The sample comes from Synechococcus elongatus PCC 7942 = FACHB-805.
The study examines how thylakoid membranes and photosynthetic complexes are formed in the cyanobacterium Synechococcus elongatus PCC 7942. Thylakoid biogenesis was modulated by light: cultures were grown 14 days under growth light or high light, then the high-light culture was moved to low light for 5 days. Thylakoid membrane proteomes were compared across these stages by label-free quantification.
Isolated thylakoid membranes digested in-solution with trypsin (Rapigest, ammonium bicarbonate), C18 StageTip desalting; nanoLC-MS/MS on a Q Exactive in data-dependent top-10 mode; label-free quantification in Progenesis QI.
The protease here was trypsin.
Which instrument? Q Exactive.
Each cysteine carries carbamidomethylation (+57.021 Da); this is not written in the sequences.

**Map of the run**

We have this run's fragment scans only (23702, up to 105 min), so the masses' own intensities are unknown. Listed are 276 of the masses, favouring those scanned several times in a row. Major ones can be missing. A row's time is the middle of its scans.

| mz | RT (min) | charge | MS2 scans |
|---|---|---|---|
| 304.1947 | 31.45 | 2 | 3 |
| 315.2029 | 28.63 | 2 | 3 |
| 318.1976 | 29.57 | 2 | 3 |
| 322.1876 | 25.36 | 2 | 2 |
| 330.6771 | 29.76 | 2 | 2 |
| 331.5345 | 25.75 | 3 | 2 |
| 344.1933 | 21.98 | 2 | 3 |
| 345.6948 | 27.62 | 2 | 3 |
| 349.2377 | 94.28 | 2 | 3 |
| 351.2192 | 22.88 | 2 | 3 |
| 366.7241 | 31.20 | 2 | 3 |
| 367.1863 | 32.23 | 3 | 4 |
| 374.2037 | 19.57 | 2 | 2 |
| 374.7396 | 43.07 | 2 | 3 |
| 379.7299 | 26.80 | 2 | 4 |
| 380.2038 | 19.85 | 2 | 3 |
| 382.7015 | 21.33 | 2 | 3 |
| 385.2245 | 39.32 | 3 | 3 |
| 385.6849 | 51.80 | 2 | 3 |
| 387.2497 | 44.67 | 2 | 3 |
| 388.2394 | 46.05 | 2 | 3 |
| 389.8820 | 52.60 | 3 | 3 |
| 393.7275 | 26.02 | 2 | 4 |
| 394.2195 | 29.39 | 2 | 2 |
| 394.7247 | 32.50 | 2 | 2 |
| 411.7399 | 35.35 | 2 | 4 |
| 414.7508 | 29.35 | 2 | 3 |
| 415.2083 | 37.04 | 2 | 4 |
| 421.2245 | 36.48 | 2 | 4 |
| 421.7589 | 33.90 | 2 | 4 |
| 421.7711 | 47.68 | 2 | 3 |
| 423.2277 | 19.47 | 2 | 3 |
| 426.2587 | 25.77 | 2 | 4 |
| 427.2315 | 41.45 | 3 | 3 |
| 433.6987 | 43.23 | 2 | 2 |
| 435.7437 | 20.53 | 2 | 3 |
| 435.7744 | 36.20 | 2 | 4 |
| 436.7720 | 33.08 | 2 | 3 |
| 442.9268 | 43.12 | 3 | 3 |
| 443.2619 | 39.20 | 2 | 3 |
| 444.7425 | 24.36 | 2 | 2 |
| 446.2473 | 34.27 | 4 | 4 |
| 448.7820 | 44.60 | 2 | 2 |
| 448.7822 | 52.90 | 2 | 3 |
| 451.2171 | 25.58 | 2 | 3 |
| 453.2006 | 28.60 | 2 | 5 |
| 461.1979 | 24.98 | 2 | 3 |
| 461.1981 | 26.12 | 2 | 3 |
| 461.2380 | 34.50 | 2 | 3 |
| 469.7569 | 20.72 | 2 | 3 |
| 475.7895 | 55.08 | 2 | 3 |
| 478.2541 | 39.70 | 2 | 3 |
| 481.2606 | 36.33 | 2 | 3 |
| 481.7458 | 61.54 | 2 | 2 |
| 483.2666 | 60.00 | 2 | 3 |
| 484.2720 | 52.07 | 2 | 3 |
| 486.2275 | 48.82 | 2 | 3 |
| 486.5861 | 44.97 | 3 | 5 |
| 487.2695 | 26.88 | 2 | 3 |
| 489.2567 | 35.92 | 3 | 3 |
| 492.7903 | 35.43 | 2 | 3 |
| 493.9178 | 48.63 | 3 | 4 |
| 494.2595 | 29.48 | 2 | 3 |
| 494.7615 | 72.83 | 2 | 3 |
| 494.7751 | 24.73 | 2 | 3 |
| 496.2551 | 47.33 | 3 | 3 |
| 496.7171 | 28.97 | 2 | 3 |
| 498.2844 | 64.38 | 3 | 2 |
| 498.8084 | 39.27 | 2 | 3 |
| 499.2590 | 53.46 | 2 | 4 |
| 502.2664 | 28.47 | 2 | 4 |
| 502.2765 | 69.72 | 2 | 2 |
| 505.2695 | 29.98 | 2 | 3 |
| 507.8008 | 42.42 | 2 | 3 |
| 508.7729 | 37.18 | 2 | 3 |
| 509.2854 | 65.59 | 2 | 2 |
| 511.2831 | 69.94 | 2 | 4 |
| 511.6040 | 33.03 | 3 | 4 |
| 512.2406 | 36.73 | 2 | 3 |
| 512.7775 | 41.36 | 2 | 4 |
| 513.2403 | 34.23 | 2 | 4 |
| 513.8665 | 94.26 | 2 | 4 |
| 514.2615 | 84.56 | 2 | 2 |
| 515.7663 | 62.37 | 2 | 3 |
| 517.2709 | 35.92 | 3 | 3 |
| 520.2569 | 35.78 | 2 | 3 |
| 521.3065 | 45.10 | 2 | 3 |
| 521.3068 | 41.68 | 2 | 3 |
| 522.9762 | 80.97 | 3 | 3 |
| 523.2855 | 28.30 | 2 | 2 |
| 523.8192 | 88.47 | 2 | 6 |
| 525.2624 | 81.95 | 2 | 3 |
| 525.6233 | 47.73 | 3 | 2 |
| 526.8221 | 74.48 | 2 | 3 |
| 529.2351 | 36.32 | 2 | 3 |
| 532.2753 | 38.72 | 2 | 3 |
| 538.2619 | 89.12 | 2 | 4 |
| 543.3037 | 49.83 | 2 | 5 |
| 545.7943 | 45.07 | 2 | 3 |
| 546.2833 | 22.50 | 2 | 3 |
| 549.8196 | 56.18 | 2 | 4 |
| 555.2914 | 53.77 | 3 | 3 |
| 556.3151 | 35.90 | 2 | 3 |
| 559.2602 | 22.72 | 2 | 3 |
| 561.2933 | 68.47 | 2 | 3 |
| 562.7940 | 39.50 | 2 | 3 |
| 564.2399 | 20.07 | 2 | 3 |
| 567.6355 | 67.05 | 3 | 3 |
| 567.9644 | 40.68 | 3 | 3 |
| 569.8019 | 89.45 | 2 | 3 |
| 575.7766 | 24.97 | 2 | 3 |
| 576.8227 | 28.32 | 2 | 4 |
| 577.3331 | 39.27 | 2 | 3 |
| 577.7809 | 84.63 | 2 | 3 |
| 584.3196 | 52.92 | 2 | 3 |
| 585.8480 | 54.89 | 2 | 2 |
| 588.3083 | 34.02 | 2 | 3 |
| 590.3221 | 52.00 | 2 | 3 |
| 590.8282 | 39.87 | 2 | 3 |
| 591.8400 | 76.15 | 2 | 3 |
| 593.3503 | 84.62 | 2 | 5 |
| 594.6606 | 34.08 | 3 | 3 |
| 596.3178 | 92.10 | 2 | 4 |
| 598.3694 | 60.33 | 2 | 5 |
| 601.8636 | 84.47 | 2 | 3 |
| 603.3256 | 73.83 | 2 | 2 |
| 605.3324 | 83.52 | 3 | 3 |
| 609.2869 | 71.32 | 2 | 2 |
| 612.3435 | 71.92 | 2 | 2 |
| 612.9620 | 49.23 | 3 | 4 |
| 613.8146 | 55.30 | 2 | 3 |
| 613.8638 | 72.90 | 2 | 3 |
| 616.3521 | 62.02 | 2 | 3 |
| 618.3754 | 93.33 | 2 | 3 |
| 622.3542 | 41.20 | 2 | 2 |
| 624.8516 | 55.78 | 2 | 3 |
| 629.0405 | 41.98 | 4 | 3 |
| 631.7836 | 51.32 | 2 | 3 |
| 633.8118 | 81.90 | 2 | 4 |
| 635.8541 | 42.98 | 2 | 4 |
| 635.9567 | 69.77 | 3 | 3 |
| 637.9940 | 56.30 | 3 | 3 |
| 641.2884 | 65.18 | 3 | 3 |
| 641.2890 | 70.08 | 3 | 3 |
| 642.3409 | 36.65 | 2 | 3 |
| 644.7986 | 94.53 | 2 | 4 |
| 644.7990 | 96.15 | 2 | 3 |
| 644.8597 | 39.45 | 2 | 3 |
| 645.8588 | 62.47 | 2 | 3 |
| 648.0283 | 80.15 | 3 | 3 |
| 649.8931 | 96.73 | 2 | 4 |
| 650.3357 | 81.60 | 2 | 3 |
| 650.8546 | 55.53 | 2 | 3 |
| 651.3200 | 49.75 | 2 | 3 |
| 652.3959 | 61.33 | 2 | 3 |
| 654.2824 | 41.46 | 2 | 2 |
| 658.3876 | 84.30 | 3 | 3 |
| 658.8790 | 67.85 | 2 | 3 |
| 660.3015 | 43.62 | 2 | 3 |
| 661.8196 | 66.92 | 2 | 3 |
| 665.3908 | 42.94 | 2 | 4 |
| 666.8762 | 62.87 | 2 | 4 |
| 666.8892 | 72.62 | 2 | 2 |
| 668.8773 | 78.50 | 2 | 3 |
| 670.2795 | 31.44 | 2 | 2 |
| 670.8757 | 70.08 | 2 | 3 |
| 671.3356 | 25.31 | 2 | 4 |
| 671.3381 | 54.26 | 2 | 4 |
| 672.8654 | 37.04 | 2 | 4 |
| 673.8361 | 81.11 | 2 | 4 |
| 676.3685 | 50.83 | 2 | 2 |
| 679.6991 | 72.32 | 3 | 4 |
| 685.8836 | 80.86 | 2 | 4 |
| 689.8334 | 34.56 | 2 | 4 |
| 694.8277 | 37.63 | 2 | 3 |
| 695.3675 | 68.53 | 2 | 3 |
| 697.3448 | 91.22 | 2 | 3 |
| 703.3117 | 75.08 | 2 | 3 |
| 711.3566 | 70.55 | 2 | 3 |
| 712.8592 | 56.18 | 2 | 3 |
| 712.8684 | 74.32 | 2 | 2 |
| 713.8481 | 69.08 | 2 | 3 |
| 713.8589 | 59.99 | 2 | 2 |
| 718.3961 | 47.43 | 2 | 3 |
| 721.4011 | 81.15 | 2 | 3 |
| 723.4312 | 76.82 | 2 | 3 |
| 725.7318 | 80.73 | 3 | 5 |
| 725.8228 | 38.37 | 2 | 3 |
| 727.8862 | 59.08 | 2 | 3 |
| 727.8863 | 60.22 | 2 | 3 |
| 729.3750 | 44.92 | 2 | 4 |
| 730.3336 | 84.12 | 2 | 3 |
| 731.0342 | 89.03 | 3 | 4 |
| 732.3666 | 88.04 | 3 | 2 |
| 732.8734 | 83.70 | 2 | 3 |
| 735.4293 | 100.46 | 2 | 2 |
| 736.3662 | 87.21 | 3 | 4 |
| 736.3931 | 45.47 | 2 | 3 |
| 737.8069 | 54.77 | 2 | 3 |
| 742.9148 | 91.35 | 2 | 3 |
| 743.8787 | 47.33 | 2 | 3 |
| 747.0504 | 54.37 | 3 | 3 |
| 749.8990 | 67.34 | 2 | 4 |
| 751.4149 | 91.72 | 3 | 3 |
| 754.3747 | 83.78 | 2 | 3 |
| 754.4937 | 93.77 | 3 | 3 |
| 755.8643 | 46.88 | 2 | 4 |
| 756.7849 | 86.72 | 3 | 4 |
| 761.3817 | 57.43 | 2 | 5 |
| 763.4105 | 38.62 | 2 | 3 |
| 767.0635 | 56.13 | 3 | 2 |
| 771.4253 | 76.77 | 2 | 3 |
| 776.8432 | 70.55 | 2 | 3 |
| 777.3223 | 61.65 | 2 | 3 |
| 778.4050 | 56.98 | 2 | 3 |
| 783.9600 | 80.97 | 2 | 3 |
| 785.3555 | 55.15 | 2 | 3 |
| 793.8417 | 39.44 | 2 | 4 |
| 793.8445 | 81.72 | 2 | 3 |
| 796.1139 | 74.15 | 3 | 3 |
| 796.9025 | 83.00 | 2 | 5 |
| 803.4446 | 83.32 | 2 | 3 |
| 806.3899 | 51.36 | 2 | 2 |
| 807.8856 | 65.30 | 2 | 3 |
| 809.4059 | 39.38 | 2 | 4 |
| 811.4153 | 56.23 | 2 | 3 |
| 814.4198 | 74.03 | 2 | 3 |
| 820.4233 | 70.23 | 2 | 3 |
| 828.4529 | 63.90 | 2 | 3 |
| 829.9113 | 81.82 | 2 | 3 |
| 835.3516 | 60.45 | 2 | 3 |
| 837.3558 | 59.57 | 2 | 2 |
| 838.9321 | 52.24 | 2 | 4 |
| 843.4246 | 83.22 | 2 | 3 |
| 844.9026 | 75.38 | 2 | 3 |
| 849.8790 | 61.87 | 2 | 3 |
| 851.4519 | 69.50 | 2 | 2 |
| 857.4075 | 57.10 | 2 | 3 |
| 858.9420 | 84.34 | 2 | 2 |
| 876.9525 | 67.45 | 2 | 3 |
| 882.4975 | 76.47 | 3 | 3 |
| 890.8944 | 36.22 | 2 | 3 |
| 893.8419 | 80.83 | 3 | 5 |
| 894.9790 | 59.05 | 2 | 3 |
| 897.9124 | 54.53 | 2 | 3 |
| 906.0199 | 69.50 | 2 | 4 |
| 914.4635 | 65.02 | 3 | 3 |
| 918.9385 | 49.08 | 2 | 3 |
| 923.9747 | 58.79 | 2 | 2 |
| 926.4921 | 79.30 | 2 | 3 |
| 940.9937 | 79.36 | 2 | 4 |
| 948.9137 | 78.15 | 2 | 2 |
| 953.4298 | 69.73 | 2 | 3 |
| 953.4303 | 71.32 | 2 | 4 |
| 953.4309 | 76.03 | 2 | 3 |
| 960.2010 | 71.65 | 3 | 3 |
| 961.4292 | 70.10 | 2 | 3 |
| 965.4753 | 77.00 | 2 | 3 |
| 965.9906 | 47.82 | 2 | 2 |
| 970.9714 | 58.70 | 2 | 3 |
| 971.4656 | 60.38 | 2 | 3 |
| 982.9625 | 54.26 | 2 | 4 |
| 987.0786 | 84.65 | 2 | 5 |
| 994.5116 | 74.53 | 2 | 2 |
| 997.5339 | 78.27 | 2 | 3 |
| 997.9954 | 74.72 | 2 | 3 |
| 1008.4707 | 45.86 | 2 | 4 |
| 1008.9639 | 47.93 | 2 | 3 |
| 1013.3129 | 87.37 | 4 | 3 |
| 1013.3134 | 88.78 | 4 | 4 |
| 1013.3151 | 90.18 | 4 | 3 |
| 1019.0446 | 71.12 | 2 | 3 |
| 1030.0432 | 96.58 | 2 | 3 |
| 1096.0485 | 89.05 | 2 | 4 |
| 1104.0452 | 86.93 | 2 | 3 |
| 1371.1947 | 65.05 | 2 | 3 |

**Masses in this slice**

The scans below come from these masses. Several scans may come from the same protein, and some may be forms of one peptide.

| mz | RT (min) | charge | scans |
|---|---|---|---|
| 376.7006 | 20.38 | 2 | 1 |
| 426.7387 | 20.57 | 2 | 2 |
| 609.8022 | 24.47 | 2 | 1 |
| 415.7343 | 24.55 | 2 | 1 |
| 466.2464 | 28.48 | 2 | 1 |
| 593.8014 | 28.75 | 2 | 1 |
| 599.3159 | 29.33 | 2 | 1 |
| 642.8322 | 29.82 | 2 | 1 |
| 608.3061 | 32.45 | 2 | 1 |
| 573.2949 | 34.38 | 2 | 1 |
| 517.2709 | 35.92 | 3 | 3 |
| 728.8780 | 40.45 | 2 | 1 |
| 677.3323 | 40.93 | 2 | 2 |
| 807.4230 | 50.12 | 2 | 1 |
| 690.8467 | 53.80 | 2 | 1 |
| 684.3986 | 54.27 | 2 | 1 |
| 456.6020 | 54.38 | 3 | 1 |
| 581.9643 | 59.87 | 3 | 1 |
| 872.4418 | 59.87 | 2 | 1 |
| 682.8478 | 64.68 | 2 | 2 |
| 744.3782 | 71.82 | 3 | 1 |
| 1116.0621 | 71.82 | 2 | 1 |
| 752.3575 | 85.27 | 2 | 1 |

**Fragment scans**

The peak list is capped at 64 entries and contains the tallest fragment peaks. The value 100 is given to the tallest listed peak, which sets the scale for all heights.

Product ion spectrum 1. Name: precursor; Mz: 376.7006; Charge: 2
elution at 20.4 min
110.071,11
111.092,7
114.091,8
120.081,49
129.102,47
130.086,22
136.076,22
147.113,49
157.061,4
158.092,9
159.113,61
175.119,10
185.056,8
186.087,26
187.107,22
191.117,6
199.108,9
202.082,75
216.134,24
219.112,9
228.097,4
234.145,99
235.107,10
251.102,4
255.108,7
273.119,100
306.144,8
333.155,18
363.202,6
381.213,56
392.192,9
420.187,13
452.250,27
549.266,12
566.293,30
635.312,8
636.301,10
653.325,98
Proposed peptides:
* VSNAFSK (confidence 0.99)
Source protein: Band 7 protein (SEA0027, Q54704)
Fragment matches: y(1) = 147.113, y(2) = 234.145, y(3) = 381.213, y(4) = 452.250, y(5) = 566.293, y(6) = 653.325, b(2) = 187.107, y(1)-H2O = 129.102, y(1)-NH3 = 130.086, y(2)-H2O = 216.134, y(3)-H2O = 363.202, y(5)-NH3 = 549.266, y(6)-H2O = 635.312, y(6)-NH3 = 636.301, a(2) = 159.113, internal NA-CO = 158.092, internal NA = 186.087, internal AF-CO = 191.117, internal SN = 202.082, internal AF = 219.112, internal FS = 235.107, internal SNA-H2O = 255.108, internal SNA = 273.119, internal AFS = 306.144, internal NAF = 333.155, internal SNAF = 420.187, immonium F = 120.081

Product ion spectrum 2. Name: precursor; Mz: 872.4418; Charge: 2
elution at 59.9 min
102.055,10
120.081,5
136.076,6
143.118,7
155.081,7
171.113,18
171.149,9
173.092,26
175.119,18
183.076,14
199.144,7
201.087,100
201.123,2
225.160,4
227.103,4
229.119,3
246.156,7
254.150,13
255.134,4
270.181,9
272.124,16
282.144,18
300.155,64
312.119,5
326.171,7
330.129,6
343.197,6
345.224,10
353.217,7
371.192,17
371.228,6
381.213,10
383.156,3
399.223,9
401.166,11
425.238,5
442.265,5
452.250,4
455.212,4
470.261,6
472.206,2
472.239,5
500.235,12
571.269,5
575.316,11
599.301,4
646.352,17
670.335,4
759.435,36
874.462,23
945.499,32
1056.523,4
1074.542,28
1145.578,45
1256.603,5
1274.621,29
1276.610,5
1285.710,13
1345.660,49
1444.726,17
Proposed peptides:
* EAVVAEAEADIATEVAR (confidence 0.99)
Source protein: Band 7 protein (SEA0027, Q54704)
Fragment matches: y(1) = 175.119, y(2) = 246.156, y(3) = 345.224, y(5) = 575.316, y(6) = 646.352, y(7) = 759.435, y(8) = 874.462, y(9) = 945.499, y(10) = 1074.542, y(11) = 1145.578, y(12) = 1274.621, y(13) = 1345.660, y(14) = 1444.726, b(2) = 201.087, b(3) = 300.155, b(4) = 399.223, b(5) = 470.261, b(6) = 599.301, b(7) = 670.335, y(10)-H2O = 1056.523, y(12)-H2O = 1256.603, b(2)-H2O = 183.076, b(3)-H2O = 282.144, b(4)-H2O = 381.213, b(5)-H2O = 452.250, a(1) = 102.055, a(2) = 173.092, a(4) = 371.228, a(5) = 442.265, internal AV-CO = 143.118, internal AV = 171.113, internal VV-CO = 171.149, internal VV = 199.144, internal DI-CO = 201.123, internal DI = 229.119, internal AVV = 270.181, internal AEA = 272.124, internal EAE-H2O = 312.119, internal EAE = 330.129, internal VAEA = 371.192, internal AEAE = 401.166

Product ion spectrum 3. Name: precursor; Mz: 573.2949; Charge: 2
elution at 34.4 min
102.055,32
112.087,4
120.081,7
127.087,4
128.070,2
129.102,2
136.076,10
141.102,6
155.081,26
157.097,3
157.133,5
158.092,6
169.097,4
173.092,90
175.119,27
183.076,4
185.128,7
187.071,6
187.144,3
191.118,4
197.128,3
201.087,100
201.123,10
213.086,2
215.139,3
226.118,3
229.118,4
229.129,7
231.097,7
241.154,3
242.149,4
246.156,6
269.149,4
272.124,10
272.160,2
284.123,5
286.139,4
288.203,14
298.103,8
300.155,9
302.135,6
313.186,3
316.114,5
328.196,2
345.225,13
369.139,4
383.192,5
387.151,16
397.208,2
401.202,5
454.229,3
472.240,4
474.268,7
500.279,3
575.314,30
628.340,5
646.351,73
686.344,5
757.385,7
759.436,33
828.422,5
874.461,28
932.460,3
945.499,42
Against scan 2, this peptide measures about 598.29 Da lighter. Recurring here: scan 2's y(1), y(2), y(3), y(5), y(6), y(7), y(8) and y(9).
Proposed peptides:
* AEADIATEVAR (confidence 0.99)
Source protein: Band 7 protein (SEA0027, Q54704)
Fragment matches: y(1) = 175.119, y(2) = 246.156, y(3) = 345.225, y(4) = 474.268, y(5) = 575.314, y(6) = 646.351, y(7) = 759.436, y(8) = 874.461, y(9) = 945.499, b(2) = 201.087, b(3) = 272.124, b(4) = 387.151, y(1)-NH3 = 158.092, y(2)-NH3 = 229.129, y(3)-NH3 = 328.196, y(6)-H2O = 628.340, b(2)-H2O = 183.076, b(4)-H2O = 369.139, a(2) = 173.092, internal IA-CO = 157.133, internal IA = 185.128, internal AD = 187.071, internal DI-CO = 201.123, internal TE-H2O = 213.086, internal DI = 229.118, internal TE = 231.097, internal ATE-H2O = 284.123, internal EAD-H2O = 298.103, internal ADI = 300.155, internal ATE = 302.135, internal EAD = 316.114, internal DIAT = 401.202, immonium E = 102.055, immonium R-NH3 = 112.087

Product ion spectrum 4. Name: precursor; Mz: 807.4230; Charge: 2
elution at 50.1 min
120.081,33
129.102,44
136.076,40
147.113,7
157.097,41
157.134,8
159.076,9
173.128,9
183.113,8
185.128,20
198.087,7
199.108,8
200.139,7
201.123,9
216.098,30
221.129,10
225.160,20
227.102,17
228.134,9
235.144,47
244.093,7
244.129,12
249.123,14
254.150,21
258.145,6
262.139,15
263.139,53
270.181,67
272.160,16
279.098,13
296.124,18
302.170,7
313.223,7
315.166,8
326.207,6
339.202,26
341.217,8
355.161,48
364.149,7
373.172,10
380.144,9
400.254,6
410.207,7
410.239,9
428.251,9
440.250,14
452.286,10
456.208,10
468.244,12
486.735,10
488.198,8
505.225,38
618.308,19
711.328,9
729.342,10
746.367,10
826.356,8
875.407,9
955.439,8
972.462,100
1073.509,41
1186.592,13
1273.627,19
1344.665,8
Proposed peptides:
* GVLASLTPEQINEDK (confidence 0.99)
Source protein: Band 7 protein (SEA0027, Q54704)
Fragment matches: y(1) = 147.113, y(2) = 262.139, y(4) = 505.225, y(5) = 618.308, y(6) = 746.367, y(7) = 875.407, y(8) = 972.462, y(8)(2+) = 486.735, y(9) = 1073.509, y(10) = 1186.592, y(11) = 1273.627, y(12) = 1344.665, b(2) = 157.097, b(3) = 270.181, b(4) = 341.217, b(5) = 428.251, y(2)-H2O = 244.129, y(3)-H2O = 373.172, y(4)-NH3 = 488.198, y(6)-NH3 = 729.342, y(8)-NH3 = 955.439, b(5)-H2O = 410.239, a(2) = 129.102, a(4) = 313.223, a(5) = 400.254, internal LA-CO = 157.134, internal AS = 159.076, internal SL-CO = 173.128, internal SL-H2O = 183.113, internal LA = 185.128, internal TP = 199.108, internal IN-CO = 200.139, internal SL = 201.123, internal NE-CO = 216.098, internal PE = 227.102, internal IN = 228.134, internal NE = 244.093, internal LAS-H2O = 254.150, internal LAS = 272.160, internal SLT = 302.170, internal PEQ = 355.161, internal TPEQ = 456.208, internal PEQI = 468.244, internal PEQINE = 711.328

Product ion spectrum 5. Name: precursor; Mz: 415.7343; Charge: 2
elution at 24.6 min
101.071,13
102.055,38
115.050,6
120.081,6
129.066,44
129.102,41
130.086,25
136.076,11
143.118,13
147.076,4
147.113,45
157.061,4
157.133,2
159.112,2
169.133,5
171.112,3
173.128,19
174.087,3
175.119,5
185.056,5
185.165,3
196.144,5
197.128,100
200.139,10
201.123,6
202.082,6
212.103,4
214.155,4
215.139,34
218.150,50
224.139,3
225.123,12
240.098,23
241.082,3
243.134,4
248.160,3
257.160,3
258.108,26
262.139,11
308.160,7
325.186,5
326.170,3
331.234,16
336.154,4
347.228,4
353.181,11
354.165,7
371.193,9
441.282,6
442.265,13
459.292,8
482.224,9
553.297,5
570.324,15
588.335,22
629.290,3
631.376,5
Proposed peptides:
* EIEQIAK (confidence 0.99)
Source protein: Band 7 protein (SEA0027, Q54704)
Fragment matches: y(1) = 147.113, y(2) = 218.150, y(3) = 331.234, y(4) = 459.292, y(5) = 588.335, b(2) = 243.134, y(1)-H2O = 129.102, y(1)-NH3 = 130.086, y(2)-H2O = 200.139, y(2)-NH3 = 201.123, y(4)-H2O = 441.282, y(4)-NH3 = 442.265, y(5)-H2O = 570.324, b(2)-H2O = 225.123, b(3)-H2O = 354.165, b(4)-H2O = 482.224, a(1) = 102.055, a(2) = 215.139, internal EQ-H2O = 240.098, internal EQ = 258.108, internal IEQ-H2O = 353.181, internal IEQ = 371.193, immonium Q = 101.071

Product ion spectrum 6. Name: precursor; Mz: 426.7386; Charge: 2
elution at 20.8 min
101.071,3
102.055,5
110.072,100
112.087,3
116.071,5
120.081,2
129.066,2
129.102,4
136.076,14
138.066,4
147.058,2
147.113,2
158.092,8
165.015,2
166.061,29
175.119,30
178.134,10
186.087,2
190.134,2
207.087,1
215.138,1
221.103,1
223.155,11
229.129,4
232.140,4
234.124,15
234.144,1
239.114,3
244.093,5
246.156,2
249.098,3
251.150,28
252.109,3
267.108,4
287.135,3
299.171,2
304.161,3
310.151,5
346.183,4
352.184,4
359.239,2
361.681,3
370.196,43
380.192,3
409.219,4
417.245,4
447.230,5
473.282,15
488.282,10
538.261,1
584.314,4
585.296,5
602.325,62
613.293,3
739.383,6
Proposed peptides:
* IHNAIER (confidence 0.99)
Source protein: Band 7 protein (SEA0027, Q54704)
Fragment matches: y(1) = 175.119, y(2) = 304.161, y(3) = 417.245, y(4) = 488.282, y(5) = 602.325, y(6) = 739.383, y(6)(2+) = 370.196, b(2) = 251.150, y(1)-NH3 = 158.092, y(2)-NH3 = 287.135, y(5)-H2O = 584.314, y(5)-NH3 = 585.296, y(6)-NH3(2+) = 361.681, a(2) = 223.155, internal NA = 186.087, internal HN = 252.109, internal NAI = 299.171, immonium E = 102.055, immonium H = 110.072, immonium R-NH3 = 112.087

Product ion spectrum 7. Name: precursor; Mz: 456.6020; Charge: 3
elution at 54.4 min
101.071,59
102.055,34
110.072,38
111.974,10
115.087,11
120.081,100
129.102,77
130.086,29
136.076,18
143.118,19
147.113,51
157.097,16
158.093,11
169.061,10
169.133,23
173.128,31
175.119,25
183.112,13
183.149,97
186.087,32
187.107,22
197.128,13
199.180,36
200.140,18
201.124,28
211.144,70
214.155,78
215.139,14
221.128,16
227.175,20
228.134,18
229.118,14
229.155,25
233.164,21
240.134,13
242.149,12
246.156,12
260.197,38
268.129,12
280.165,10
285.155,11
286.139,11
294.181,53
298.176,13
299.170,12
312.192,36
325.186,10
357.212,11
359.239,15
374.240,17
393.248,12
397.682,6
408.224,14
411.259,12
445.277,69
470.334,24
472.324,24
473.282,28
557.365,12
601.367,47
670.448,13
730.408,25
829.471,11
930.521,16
Proposed peptides:
* GGIPLTVEGVANIK (confidence 0.99)
Source protein: Band 7 protein (SEA0027, Q54704)
Fragment matches: y(1) = 147.113, y(2) = 260.197, y(3) = 374.240, y(4) = 445.277, y(6) = 601.367, y(7) = 730.408, y(8) = 829.471, y(9) = 930.521, b(3) = 228.134, b(4) = 325.186, y(1)-H2O = 129.102, y(1)-NH3 = 130.086, y(3)-NH3 = 357.212, a(3) = 200.140, internal VEG-H2O = 268.129, internal VAN = 285.155, internal VEG = 286.139, internal PLT-H2O = 294.181, internal ANI = 299.170, internal PLT = 312.192, internal PLTV = 411.259, immonium E = 102.055

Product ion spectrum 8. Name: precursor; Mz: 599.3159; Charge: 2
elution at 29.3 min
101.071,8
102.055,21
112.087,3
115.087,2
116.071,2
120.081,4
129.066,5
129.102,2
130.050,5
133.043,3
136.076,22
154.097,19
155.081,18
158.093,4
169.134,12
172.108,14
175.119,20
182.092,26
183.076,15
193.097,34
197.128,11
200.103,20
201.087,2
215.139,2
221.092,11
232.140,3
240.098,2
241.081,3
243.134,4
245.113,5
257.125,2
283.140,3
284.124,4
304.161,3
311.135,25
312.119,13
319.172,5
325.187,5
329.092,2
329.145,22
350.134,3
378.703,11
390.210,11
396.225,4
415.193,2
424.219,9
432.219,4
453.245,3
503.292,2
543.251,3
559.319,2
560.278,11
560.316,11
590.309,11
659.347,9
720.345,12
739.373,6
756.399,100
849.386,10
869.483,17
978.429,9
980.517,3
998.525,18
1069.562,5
Proposed peptides:
* QAELPVQQER (confidence 0.99)
Source protein: Band 7 protein (SEA0027, Q54704)
Fragment matches: y(1) = 175.119, y(2) = 304.161, y(3) = 432.219, y(4) = 560.278, y(5) = 659.347, y(6) = 756.399, y(6)(2+) = 378.703, y(7) = 869.483, y(8) = 998.525, y(9) = 1069.562, b(2) = 200.103, b(3) = 329.145, y(1)-NH3 = 158.093, y(3)-NH3 = 415.193, y(4)-NH3 = 543.251, y(6)-NH3 = 739.373, y(8)-H2O = 980.517, b(2)-H2O = 182.092, b(2)-NH3 = 183.076, b(3)-H2O = 311.135, b(3)-NH3 = 312.119, b(4)-H2O = 424.219, a(1) = 101.071, a(2) = 172.108, p-H2O(2+) = 590.309, internal PV-CO = 169.134, internal PV = 197.128, internal AE = 201.087, internal EL-CO = 215.139, internal EL = 243.134, internal QQ = 257.125, internal PVQ = 325.187, internal PVQQ = 453.245, immonium E = 102.055, immonium R-NH3 = 112.087

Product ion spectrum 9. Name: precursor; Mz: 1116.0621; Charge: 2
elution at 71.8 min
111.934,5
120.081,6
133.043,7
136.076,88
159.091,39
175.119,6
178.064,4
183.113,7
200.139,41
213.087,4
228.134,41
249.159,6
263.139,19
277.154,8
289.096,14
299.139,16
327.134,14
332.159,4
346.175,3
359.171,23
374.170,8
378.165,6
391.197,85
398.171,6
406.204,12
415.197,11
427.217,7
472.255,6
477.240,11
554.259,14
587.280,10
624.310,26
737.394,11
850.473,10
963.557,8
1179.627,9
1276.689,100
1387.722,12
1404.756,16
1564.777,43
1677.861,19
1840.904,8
Proposed peptides:
* NLYYICQPSEILIFAGSSR (confidence 0.99)
Source protein: Band 7 protein (SEA0027, Q54704)
Fragment matches: y(1) = 175.119, y(4) = 406.204, y(5) = 477.240, y(6) = 624.310, y(7) = 737.394, y(8) = 850.473, y(9) = 963.557, y(11) = 1179.627, y(12) = 1276.689, y(13) = 1404.756, y(14) = 1564.777, y(15) = 1677.861, b(2) = 228.134, b(3) = 391.197, b(4) = 554.259, y(3)-NH3 = 332.159, y(13)-NH3 = 1387.722, b(3)-NH3 = 374.170, a(2) = 200.139, internal LY-CO = 249.159, internal LY = 277.154, internal CQ = 289.096, internal YY-CO = 299.139, internal YY = 327.134, internal PSEI = 427.217, immonium F = 120.081, immonium C(cam) = 133.043, immonium Y = 136.076

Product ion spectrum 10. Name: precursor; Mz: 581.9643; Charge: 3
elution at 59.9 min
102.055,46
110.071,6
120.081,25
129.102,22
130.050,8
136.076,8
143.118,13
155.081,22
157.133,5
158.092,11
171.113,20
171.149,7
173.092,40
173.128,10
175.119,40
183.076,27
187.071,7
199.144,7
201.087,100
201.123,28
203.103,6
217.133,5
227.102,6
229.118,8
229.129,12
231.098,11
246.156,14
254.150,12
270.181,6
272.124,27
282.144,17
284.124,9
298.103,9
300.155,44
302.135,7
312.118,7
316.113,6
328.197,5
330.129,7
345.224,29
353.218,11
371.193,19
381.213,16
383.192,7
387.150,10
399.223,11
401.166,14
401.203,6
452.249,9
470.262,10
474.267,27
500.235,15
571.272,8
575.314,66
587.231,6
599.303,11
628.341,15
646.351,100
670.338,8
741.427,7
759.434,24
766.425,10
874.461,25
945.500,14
Same neutral mass as scan 2, in a different charge state and at about the same time. Shared peaks include that scan's y(1), y(2), y(3), y(5), y(6), y(7), y(8) and y(9).
Proposed peptides:
* EAVVAEAEADIATEVAR (confidence 0.99)
Source protein: Band 7 protein (SEA0027, Q54704)
Fragment matches: y(1) = 175.119, y(2) = 246.156, y(3) = 345.224, y(4) = 474.267, y(5) = 575.314, y(6) = 646.351, y(7) = 759.434, y(8) = 874.461, y(9) = 945.500, b(2) = 201.087, b(3) = 300.155, b(4) = 399.223, b(5) = 470.262, b(6) = 599.303, b(7) = 670.338, y(1)-NH3 = 158.092, y(2)-NH3 = 229.129, y(3)-NH3 = 328.197, y(6)-H2O = 628.341, y(7)-H2O = 741.427, b(2)-H2O = 183.076, b(3)-H2O = 282.144, b(4)-H2O = 381.213, b(5)-H2O = 452.249, a(1) = 102.055, a(2) = 173.092, internal AV-CO = 143.118, internal AV = 171.113, internal VV-CO = 171.149, internal AD = 187.071, internal VV = 199.144, internal DI-CO = 201.123, internal TE-CO = 203.103, internal DI = 229.118, internal TE = 231.098, internal AVV = 270.181, internal AEA = 272.124, internal ATE-H2O = 284.124, internal EAD-H2O = 298.103, internal ATE = 302.135, internal EAE-H2O = 312.118, internal EAD = 316.113, internal EAE = 330.129, internal VAEA = 371.193, internal AEAD = 387.150, internal AEAE = 401.166, internal DIAT = 401.203

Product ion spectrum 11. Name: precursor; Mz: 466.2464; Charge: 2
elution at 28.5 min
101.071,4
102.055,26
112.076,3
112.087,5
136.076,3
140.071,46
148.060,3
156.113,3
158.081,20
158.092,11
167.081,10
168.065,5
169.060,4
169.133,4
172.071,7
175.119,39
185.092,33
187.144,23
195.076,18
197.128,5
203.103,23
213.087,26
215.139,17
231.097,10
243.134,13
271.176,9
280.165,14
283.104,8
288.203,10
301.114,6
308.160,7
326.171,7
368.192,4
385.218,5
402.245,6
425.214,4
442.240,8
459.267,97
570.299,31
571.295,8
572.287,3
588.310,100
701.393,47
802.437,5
Proposed peptides:
* ETLEGNLR (confidence 0.99)
Source protein: Band 7 protein (SEA0027, Q54704)
Fragment matches: y(1) = 175.119, y(2) = 288.203, y(3) = 402.245, y(4) = 459.267, y(5) = 588.310, y(6) = 701.393, y(7) = 802.437, b(2) = 231.097, y(1)-NH3 = 158.092, y(2)-NH3 = 271.176, y(3)-NH3 = 385.218, y(4)-NH3 = 442.240, y(5)-H2O = 570.299, b(2)-H2O = 213.087, b(3)-H2O = 326.171, a(1) = 102.055, a(2) = 203.103, internal GN = 172.071, internal TL-CO = 187.144, internal TL-H2O = 197.128, internal TL = 215.139, internal LE = 243.134, internal EGN-H2O = 283.104, internal EGN = 301.114, immonium R-NH3 = 112.087

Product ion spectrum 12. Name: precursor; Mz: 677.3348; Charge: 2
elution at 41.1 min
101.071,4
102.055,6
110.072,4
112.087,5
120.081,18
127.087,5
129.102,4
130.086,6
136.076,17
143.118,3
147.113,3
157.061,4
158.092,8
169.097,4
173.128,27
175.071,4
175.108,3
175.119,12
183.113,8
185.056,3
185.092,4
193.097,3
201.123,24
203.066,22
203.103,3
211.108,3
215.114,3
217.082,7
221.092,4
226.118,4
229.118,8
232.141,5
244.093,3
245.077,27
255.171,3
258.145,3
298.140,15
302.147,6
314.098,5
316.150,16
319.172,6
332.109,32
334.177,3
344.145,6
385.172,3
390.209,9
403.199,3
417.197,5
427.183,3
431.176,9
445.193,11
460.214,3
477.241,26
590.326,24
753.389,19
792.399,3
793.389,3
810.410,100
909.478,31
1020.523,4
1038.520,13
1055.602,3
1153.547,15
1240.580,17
Proposed peptides:
* ISDEVGYLSASGR (confidence 0.99)
Source protein: Band 7 protein (SEA0027, Q54704)
Fragment matches: y(1) = 175.119, y(2) = 232.141, y(3) = 319.172, y(4) = 390.209, y(5) = 477.241, y(6) = 590.326, y(7) = 753.389, y(8) = 810.410, y(9) = 909.478, y(10) = 1038.520, y(11) = 1153.547, y(12) = 1240.580, b(2) = 201.123, b(3) = 316.150, b(4) = 445.193, y(1)-NH3 = 158.092, y(2)-NH3 = 215.114, y(3)-NH3 = 302.147, y(5)-NH3 = 460.214, y(8)-H2O = 792.399, y(8)-NH3 = 793.389, b(2)-H2O = 183.113, b(3)-H2O = 298.140, b(4)-H2O = 427.183, a(2) = 173.128, a(4) = 417.197, internal SD-CO = 175.071, internal SD-H2O = 185.056, internal GY-CO = 193.097, internal SD = 203.066, internal EV-H2O = 211.108, internal DE-CO = 217.082, internal GY = 221.092, internal EV = 229.118, internal DE = 245.077, internal SDE-H2O = 314.098, internal SDE = 332.109, internal GYL = 334.177, internal DEV = 344.145, internal SDEV = 431.176, immonium E = 102.055, immonium R-NH3 = 112.087, immonium Y = 136.076

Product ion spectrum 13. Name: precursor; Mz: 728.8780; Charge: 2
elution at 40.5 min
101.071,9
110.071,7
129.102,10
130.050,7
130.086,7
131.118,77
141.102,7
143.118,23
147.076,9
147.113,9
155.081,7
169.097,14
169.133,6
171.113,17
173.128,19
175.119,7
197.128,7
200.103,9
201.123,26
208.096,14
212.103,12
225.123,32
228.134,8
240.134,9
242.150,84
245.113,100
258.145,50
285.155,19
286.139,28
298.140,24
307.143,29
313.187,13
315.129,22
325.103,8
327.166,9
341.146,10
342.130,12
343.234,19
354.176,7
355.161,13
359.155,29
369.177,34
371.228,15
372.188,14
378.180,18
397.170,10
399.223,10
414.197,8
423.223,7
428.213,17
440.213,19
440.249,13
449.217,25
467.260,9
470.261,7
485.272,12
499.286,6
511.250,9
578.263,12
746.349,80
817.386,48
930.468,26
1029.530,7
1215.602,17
Proposed peptides:
* LQADVIAPAEAACK (confidence 0.99)
Source protein: Band 7 protein (SEA0027, Q54704)
Fragment matches: y(1) = 147.113, y(2) = 307.143, y(3) = 378.180, y(4) = 449.217, y(5) = 578.263, y(7) = 746.349, y(8) = 817.386, y(9) = 930.468, y(10) = 1029.530, y(12) = 1215.602, b(2) = 242.150, b(3) = 313.187, b(4) = 428.213, y(1)-H2O = 129.102, y(1)-NH3 = 130.086, b(2)-NH3 = 225.123, internal APA = 240.134, internal ADV = 286.139, internal PAE = 298.140, internal QAD = 315.129, internal APAE = 369.177, internal ADVI = 399.223, internal QADV = 414.197, internal PAEAA = 440.213, immonium Q = 101.071

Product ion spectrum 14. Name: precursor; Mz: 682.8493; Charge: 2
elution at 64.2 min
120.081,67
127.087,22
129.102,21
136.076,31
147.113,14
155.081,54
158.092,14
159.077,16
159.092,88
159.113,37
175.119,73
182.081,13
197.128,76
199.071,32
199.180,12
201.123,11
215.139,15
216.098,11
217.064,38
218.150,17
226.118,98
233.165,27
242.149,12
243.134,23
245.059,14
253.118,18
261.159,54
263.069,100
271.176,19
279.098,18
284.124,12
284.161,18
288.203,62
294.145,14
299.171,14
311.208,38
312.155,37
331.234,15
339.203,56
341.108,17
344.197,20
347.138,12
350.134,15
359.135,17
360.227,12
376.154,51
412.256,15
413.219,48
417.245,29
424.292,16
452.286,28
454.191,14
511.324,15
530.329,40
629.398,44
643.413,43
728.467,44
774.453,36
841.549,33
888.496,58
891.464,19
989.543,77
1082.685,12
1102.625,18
Proposed peptides:
* M(ox)DLTNMIIELR (confidence 0.99)
Source protein: Band 7 protein (SEA0027, Q54704)
Fragment matches: y(1) = 175.119, y(2) = 288.203, y(3) = 417.245, y(4) = 530.329, y(5) = 643.413, y(6) = 774.453, y(7) = 888.496, y(8) = 989.543, y(9) = 1102.625, b(2) = 263.069, b(3) = 376.154, y(1)-NH3 = 158.092, y(2)-NH3 = 271.176, b(2)-CH4SO = 199.071, b(2)-H2O = 245.059, b(3)-CH4SO = 312.155, internal TNM = 347.138

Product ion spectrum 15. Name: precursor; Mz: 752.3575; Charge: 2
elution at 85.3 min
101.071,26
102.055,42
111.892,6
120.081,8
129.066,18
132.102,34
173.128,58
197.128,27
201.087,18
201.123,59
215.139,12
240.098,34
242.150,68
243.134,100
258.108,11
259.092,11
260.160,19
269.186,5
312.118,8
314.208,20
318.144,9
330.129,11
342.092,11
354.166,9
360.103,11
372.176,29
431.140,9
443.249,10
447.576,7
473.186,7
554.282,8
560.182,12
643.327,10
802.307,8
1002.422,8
Proposed peptides:
* SLLEEAEDDLEQL (confidence 0.99)
Source protein: Band 7 protein (SEA0027, Q54704)
Fragment matches: y(1) = 132.102, y(2) = 260.160, b(2) = 201.123, b(3) = 314.208, b(4) = 443.249, b(6) = 643.327, b(9) = 1002.422, y(2)-H2O = 242.150, y(2)-NH3 = 243.134, y(3)-NH3 = 372.176, b(5)-H2O = 554.282, a(2) = 173.128, internal EA = 201.087, internal EQ-H2O = 240.098, internal EQ = 258.108, internal EE = 259.092, internal EEA-H2O = 312.118, internal EEA = 330.129, internal EDD-H2O = 342.092, internal EDD = 360.103, internal AEDD = 431.140, internal EDDL = 473.186, immonium Q = 101.071, immonium E = 102.055

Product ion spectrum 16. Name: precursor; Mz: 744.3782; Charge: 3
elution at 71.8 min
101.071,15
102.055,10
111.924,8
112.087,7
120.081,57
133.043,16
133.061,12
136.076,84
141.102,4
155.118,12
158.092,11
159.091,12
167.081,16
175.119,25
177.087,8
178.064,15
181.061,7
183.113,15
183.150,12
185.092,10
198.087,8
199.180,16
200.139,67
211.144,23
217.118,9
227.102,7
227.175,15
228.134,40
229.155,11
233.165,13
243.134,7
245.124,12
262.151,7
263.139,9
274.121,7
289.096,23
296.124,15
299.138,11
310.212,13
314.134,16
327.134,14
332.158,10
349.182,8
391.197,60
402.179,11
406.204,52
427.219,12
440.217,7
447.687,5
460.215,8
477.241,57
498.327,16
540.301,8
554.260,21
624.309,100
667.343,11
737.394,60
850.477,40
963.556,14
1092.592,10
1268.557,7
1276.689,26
The same neutral mass as scan 9, in a different charge state and at about the same time. Recurring here: scan 9's y(1), y(4), y(5), y(6), y(7), y(8), y(9) and y(12).
Proposed peptides:
* NLYYICQPSEILIFAGSSR (confidence 0.99)
Source protein: Band 7 protein (SEA0027, Q54704)
Fragment matches: y(1) = 175.119, y(2) = 262.151, y(3) = 349.182, y(4) = 406.204, y(5) = 477.241, y(6) = 624.309, y(7) = 737.394, y(8) = 850.477, y(9) = 963.556, y(12) = 1276.689, b(2) = 228.134, b(3) = 391.197, b(4) = 554.260, b(5) = 667.343, b(10) = 1268.557, y(1)-NH3 = 158.092, y(2)-NH3 = 245.124, y(3)-NH3 = 332.158, y(5)-NH3 = 460.215, a(2) = 200.139, internal PS-H2O = 167.081, internal PS = 185.092, internal IL-CO = 199.180, internal IL = 227.175, internal EI = 243.134, internal IC = 274.121, internal CQ = 289.096, internal PSE-H2O = 296.124, internal YY-CO = 299.138, internal PSE = 314.134, internal YY = 327.134, internal ICQ = 402.179, internal PSEI = 427.219, internal LYY = 440.217, internal PSEIL = 540.301, immonium Q = 101.071, immonium E = 102.055, immonium R-NH3 = 112.087, immonium F = 120.081, immonium C(cam) = 133.043, immonium Y = 136.076

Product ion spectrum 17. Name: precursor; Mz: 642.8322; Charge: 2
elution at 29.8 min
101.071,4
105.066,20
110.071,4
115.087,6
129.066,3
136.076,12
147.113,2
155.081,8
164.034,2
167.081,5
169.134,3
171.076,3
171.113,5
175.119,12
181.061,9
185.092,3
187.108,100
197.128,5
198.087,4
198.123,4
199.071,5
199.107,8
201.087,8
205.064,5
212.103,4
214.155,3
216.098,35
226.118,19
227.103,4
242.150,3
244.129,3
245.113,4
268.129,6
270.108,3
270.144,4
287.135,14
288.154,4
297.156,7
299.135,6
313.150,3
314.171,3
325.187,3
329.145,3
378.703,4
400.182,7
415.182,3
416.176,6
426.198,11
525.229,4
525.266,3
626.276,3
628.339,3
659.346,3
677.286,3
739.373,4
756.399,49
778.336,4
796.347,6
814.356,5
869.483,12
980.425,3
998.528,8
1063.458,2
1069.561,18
Compared with scan 8, the neutral mass is about 87.03 Da heavier. Recurring here: that scan's y(1), y(5), y(6), y(6)(2+), y(7), y(8) and y(9). Moved by the same mass: that scan's b(2) to 287.135 (b(3) here), b(3) to 416.176 (b(4) here).
Proposed peptides:
* SQAELPVQQER (confidence 0.99)
Source protein: Band 7 protein (SEA0027, Q54704)
Fragment matches: y(1) = 175.119, y(5) = 659.346, y(6) = 756.399, y(6)(2+) = 378.703, y(7) = 869.483, y(8) = 998.528, y(9) = 1069.561, b(2) = 216.098, b(3) = 287.135, b(4) = 416.176, y(6)-NH3 = 739.373, b(2)-H2O = 198.087, b(2)-NH3 = 199.071, b(3)-NH3 = 270.108, internal AEL = 314.171, internal PVQ = 325.187, internal QAE = 329.145, immonium Q = 101.071

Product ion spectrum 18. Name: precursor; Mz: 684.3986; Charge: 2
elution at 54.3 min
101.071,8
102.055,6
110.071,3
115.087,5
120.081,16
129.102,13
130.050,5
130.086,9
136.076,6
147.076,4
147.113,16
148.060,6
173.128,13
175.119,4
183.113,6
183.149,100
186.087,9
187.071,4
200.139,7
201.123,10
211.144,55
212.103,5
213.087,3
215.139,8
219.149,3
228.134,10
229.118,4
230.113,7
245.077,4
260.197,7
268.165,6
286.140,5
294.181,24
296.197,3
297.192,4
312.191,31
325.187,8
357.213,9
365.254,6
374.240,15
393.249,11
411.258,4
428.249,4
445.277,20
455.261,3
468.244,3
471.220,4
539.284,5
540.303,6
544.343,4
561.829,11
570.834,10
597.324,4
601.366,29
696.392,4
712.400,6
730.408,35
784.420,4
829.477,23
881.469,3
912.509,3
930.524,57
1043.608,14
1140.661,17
Same neutral mass as scan 7, in a different charge state and at about the same time. Shared peaks include that scan's y(1), y(2), y(3), y(4), y(6), y(7), y(8) and y(9).
Proposed peptides:
* GGIPLTVEGVANIK (confidence 0.99)
Source protein: Band 7 protein (SEA0027, Q54704)
Fragment matches: y(1) = 147.113, y(2) = 260.197, y(3) = 374.240, y(4) = 445.277, y(5) = 544.343, y(6) = 601.366, y(7) = 730.408, y(8) = 829.477, y(9) = 930.524, y(10) = 1043.608, y(11) = 1140.661, y(11)(2+) = 570.834, b(3) = 228.134, b(4) = 325.187, y(1)-H2O = 129.102, y(1)-NH3 = 130.086, y(3)-NH3 = 357.213, y(4)-NH3 = 428.249, y(7)-H2O = 712.400, y(9)-H2O = 912.509, y(11)-H2O(2+) = 561.829, a(3) = 200.139, a(4) = 297.192, internal TV-CO = 173.128, internal TV-H2O = 183.113, internal IP-CO = 183.149, internal AN = 186.087, internal EG = 187.071, internal TV = 201.123, internal IP = 211.144, internal LT = 215.139, internal VE = 229.118, internal GIP = 268.165, internal VEG = 286.140, internal PLT-H2O = 294.181, internal PLT = 312.191, internal PLTV = 411.258, internal PLTVE = 540.303, internal PLTVEG = 597.324, immonium E = 102.055

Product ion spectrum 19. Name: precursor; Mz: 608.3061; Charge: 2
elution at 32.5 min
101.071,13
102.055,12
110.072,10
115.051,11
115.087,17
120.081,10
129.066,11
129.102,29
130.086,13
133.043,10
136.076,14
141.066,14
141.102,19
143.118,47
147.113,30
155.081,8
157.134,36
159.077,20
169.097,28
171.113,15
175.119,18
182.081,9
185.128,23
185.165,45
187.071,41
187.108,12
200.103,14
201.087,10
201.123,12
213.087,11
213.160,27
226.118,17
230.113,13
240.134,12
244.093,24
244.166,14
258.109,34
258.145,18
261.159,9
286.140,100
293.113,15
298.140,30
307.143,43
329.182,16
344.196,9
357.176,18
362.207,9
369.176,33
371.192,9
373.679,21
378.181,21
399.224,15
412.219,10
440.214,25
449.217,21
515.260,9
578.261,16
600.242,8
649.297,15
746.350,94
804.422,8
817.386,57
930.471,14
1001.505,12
Against scan 13, this peptide measures about 241.14 Da lighter. The peaks in common include that scan's y(1), y(2), y(3), y(4), y(5), y(7), y(8) and y(9). Shifted by that mass: scan 13's b(4) to 187.071 (b(2) here).
Proposed peptides:
* ADVIAPAEAACK (confidence 0.99)
Source protein: Band 7 protein (SEA0027, Q54704)
Fragment matches: y(1) = 147.113, y(2) = 307.143, y(3) = 378.181, y(4) = 449.217, y(5) = 578.261, y(6) = 649.297, y(7) = 746.350, y(7)(2+) = 373.679, y(8) = 817.386, y(9) = 930.471, b(2) = 187.071, b(3) = 286.140, b(4) = 399.224, y(1)-H2O = 129.102, y(1)-NH3 = 130.086, a(2) = 159.077, a(3) = 258.145, internal APA = 240.134, internal PAE = 298.140, internal APAE = 369.176, internal PAEAA = 440.214, internal PAEAAC = 600.242, immonium E = 102.055, immonium C(cam) = 133.043

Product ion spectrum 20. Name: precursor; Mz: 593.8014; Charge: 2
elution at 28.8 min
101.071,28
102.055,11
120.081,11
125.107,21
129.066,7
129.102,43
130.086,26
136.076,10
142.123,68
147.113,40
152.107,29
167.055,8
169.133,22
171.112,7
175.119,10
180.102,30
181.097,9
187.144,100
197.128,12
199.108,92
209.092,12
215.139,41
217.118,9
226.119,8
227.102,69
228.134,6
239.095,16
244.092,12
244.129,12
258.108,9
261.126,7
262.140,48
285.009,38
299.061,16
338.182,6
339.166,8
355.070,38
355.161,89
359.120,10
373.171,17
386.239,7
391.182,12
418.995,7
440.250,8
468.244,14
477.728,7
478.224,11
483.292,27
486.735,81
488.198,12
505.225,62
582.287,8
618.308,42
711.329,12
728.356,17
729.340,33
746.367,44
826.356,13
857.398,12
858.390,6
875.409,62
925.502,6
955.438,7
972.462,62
Compared with scan 4, this peptide measures about 427.24 Da lighter. Recurring here: scan 4's y(1), y(2), y(4), y(5), y(6), y(7), y(8) and y(8)(2+).
Proposed peptides:
* LTPEQINEDK (confidence 0.99)
Source protein: Band 7 protein (SEA0027, Q54704)
Fragment matches: y(1) = 147.113, y(2) = 262.140, y(3) = 391.182, y(4) = 505.225, y(5) = 618.308, y(6) = 746.367, y(7) = 875.409, y(8) = 972.462, y(8)(2+) = 486.735, b(2) = 215.139, y(1)-H2O = 129.102, y(1)-NH3 = 130.086, y(2)-H2O = 244.129, y(3)-H2O = 373.171, y(4)-NH3 = 488.198, y(6)-H2O = 728.356, y(6)-NH3 = 729.340, y(7)-H2O = 857.398, y(7)-NH3 = 858.390, y(8)-NH3 = 955.438, y(8)-H2O(2+) = 477.728, y(8)-NH3(2+) = 478.224, b(2)-H2O = 197.128, a(2) = 187.144, internal TP-CO = 171.112, internal TP-H2O = 181.097, internal TP = 199.108, internal PE-H2O = 209.092, internal PE = 227.102, internal IN = 228.134, internal NE = 244.092, internal EQ = 258.108, internal PEQ = 355.161, internal NED = 359.120, internal PEQI = 468.244, internal PEQIN = 582.287, internal PEQINE = 711.329, immonium Q = 101.071, immonium E = 102.055

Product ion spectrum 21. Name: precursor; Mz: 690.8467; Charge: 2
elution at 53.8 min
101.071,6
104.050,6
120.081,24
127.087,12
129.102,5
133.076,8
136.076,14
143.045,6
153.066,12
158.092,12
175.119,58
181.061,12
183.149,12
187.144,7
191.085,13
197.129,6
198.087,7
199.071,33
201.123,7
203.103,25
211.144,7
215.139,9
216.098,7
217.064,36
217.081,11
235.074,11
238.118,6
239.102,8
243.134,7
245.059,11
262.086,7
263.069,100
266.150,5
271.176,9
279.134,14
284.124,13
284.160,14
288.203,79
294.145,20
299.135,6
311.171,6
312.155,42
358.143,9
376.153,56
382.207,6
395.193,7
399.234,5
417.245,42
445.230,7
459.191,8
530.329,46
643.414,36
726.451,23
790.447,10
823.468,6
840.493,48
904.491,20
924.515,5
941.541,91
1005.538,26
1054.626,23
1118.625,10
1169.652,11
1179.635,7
Relative to scan 14, this peptide measures about 15.99 Da heavier. Shared peaks include that scan's b(2), b(3), y(1), y(2), y(3), y(4) and y(5). Moved by the same mass: that scan's y(6) to 790.447, y(7) to 904.491, y(8) to 1005.538, y(9) to 1118.625.
Proposed peptides:
* M(ox)DLTNM(ox)IIELR (confidence 0.99)
Source protein: Band 7 protein (SEA0027, Q54704)
Fragment matches: y(1) = 175.119, y(2) = 288.203, y(3) = 417.245, y(4) = 530.329, y(5) = 643.414, y(6) = 790.447, y(7) = 904.491, y(8) = 1005.538, y(9) = 1118.625, b(2) = 263.069, b(3) = 376.153, y(1)-NH3 = 158.092, y(2)-NH3 = 271.176, y(3)-H2O = 399.234, y(6)-CH4SO = 726.451, y(7)-CH4SO = 840.493, y(8)-CH4SO = 941.541, y(9)-CH4SO = 1054.626, y(10)-CH4SO = 1169.652, b(2)-CH4SO = 199.071, b(2)-H2O = 245.059, b(3)-CH4SO = 312.155, b(3)-H2O = 358.143, b(4)-H2O = 459.191, a(2) = 235.074, internal LT-CO = 187.144, internal LT-H2O = 197.129, internal TN-H2O = 198.087, internal LT = 215.139, internal TN = 216.098, internal IE = 243.134, internal NM(ox) = 262.086

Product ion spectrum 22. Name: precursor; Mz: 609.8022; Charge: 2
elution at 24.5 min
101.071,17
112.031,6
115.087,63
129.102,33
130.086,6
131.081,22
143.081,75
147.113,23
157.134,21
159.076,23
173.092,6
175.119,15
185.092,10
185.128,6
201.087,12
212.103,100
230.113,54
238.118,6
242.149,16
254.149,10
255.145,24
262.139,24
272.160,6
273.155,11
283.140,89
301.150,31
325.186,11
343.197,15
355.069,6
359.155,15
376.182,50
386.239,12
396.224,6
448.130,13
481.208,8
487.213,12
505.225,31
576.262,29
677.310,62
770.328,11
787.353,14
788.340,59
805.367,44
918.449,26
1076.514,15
Proposed peptides:
* AASAIQTAENDK (confidence 0.99)
Source protein: Band 7 protein (SEA0027, Q54704)
Fragment matches: y(1) = 147.113, y(2) = 262.139, y(3) = 376.182, y(4) = 505.225, y(5) = 576.262, y(6) = 677.310, y(7) = 805.367, y(8) = 918.449, y(10) = 1076.514, b(2) = 143.081, b(3) = 230.113, b(4) = 301.150, y(1)-H2O = 129.102, y(1)-NH3 = 130.086, y(3)-NH3 = 359.155, y(4)-H2O = 487.213, y(7)-H2O = 787.353, y(7)-NH3 = 788.340, b(3)-H2O = 212.103, b(4)-H2O = 283.140, b(5)-H2O = 396.224, a(2) = 115.087, a(4) = 273.155, internal AS-CO = 131.081, internal AI-CO = 157.134, internal AS = 159.076, internal TA = 173.092, internal AI = 185.128, internal AE = 201.087, internal IQ = 242.149, internal SAI-H2O = 254.149, internal SAI = 272.160, internal IQT-H2O = 325.186, internal IQT = 343.197, immonium Q = 101.071

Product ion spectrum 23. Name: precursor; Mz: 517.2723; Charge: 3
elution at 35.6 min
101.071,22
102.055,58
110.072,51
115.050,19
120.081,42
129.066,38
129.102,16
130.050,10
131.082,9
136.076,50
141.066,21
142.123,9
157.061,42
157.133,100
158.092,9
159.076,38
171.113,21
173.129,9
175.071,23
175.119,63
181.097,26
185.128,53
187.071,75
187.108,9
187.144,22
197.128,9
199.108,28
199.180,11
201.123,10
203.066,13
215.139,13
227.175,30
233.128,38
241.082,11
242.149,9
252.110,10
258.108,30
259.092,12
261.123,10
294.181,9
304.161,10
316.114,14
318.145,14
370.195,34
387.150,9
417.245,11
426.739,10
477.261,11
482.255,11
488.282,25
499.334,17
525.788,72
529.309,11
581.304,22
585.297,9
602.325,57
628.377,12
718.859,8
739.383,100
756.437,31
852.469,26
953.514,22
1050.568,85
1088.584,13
Against scan 6, this peptide measures about 697.33 Da heavier. Recurring here: that scan's y(1), y(2), y(3), y(4), y(5), y(6) and y(6)(2+).
Proposed peptides:
* IAGEEPTIHNAIER (confidence 0.99)
Source protein: Band 7 protein (SEA0027, Q54704)
Fragment matches: y(1) = 175.119, y(2) = 304.161, y(3) = 417.245, y(4) = 488.282, y(5) = 602.325, y(6) = 739.383, y(6)(2+) = 370.195, y(7) = 852.469, y(7)(2+) = 426.739, y(8) = 953.514, y(8)(2+) = 477.261, y(9) = 1050.568, y(9)(2+) = 525.788, y(13)(2+) = 718.859, b(2) = 185.128, b(3) = 242.149, y(1)-NH3 = 158.092, y(5)-NH3 = 585.297, y(10)-H2O(2+) = 581.304, a(2) = 157.133, internal AG-CO = 101.071, internal AG = 129.066, internal GE-CO = 159.076, internal PT-CO = 171.113, internal PT-H2O = 181.097, internal GE = 187.071, internal TI-CO = 187.144, internal TI-H2O = 197.128, internal PT = 199.108, internal TI = 215.139, internal EE-H2O = 241.082, internal HN = 252.110, internal AGE = 258.108, internal EE = 259.092, internal GEE = 316.114, internal AGEE = 387.150, immonium E = 102.055, immonium H = 110.072

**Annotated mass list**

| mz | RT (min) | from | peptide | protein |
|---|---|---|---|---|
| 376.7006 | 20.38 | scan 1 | VSNAFSK | Band 7 protein (Q54704) |
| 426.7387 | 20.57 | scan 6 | IHNAIER | Band 7 protein (Q54704) |
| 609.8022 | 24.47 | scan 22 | AASAIQTAENDK | Band 7 protein (Q54704) |
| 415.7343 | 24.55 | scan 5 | EIEQIAK | Band 7 protein (Q54704) |
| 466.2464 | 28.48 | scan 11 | ETLEGNLR | Band 7 protein (Q54704) |
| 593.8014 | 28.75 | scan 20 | LTPEQINEDK | Band 7 protein (Q54704) |
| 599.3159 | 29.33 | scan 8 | QAELPVQQER | Band 7 protein (Q54704) |
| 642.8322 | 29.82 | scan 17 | SQAELPVQQER | Band 7 protein (Q54704) |
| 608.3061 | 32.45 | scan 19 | ADVIAPAEAACK | Band 7 protein (Q54704) |
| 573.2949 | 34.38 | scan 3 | AEADIATEVAR | Band 7 protein (Q54704) |
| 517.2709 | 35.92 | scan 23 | IAGEEPTIHNAIER | Band 7 protein (Q54704) |
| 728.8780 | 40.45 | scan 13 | LQADVIAPAEAACK | Band 7 protein (Q54704) |
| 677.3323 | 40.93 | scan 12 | ISDEVGYLSASGR | Band 7 protein (Q54704) |
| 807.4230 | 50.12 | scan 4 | GVLASLTPEQINEDK | Band 7 protein (Q54704) |
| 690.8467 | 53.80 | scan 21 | M(ox)DLTNM(ox)IIELR | Band 7 protein (Q54704) |
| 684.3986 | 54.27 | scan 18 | GGIPLTVEGVANIK | Band 7 protein (Q54704) |
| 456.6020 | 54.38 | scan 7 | GGIPLTVEGVANIK | Band 7 protein (Q54704) |
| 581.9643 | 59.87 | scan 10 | EAVVAEAEADIATEVAR | Band 7 protein (Q54704) |
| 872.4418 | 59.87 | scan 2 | EAVVAEAEADIATEVAR | Band 7 protein (Q54704) |
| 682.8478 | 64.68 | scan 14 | M(ox)DLTNMIIELR | Band 7 protein (Q54704) |
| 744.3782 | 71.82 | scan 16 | NLYYICQPSEILIFAGSSR | Band 7 protein (Q54704) |
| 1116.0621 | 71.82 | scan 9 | NLYYICQPSEILIFAGSSR | Band 7 protein (Q54704) |
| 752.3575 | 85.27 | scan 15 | SLLEEAEDDLEQL | Band 7 protein (Q54704) |

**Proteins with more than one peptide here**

- Scans 1, 2, 3, 4, 5, 6, 7, 8, 9, 10, 11, 12, 13, 14, 15, 16, 17, 18, 19, 20, 21, 22 and 23: 19 peptides of Band 7 protein (SEA0027, Q54704). These scans cover residues 25-43, 73-118, 126-155, 161-173, 185-197, 216-227, 257-284 and 292-305 of its 414 residues.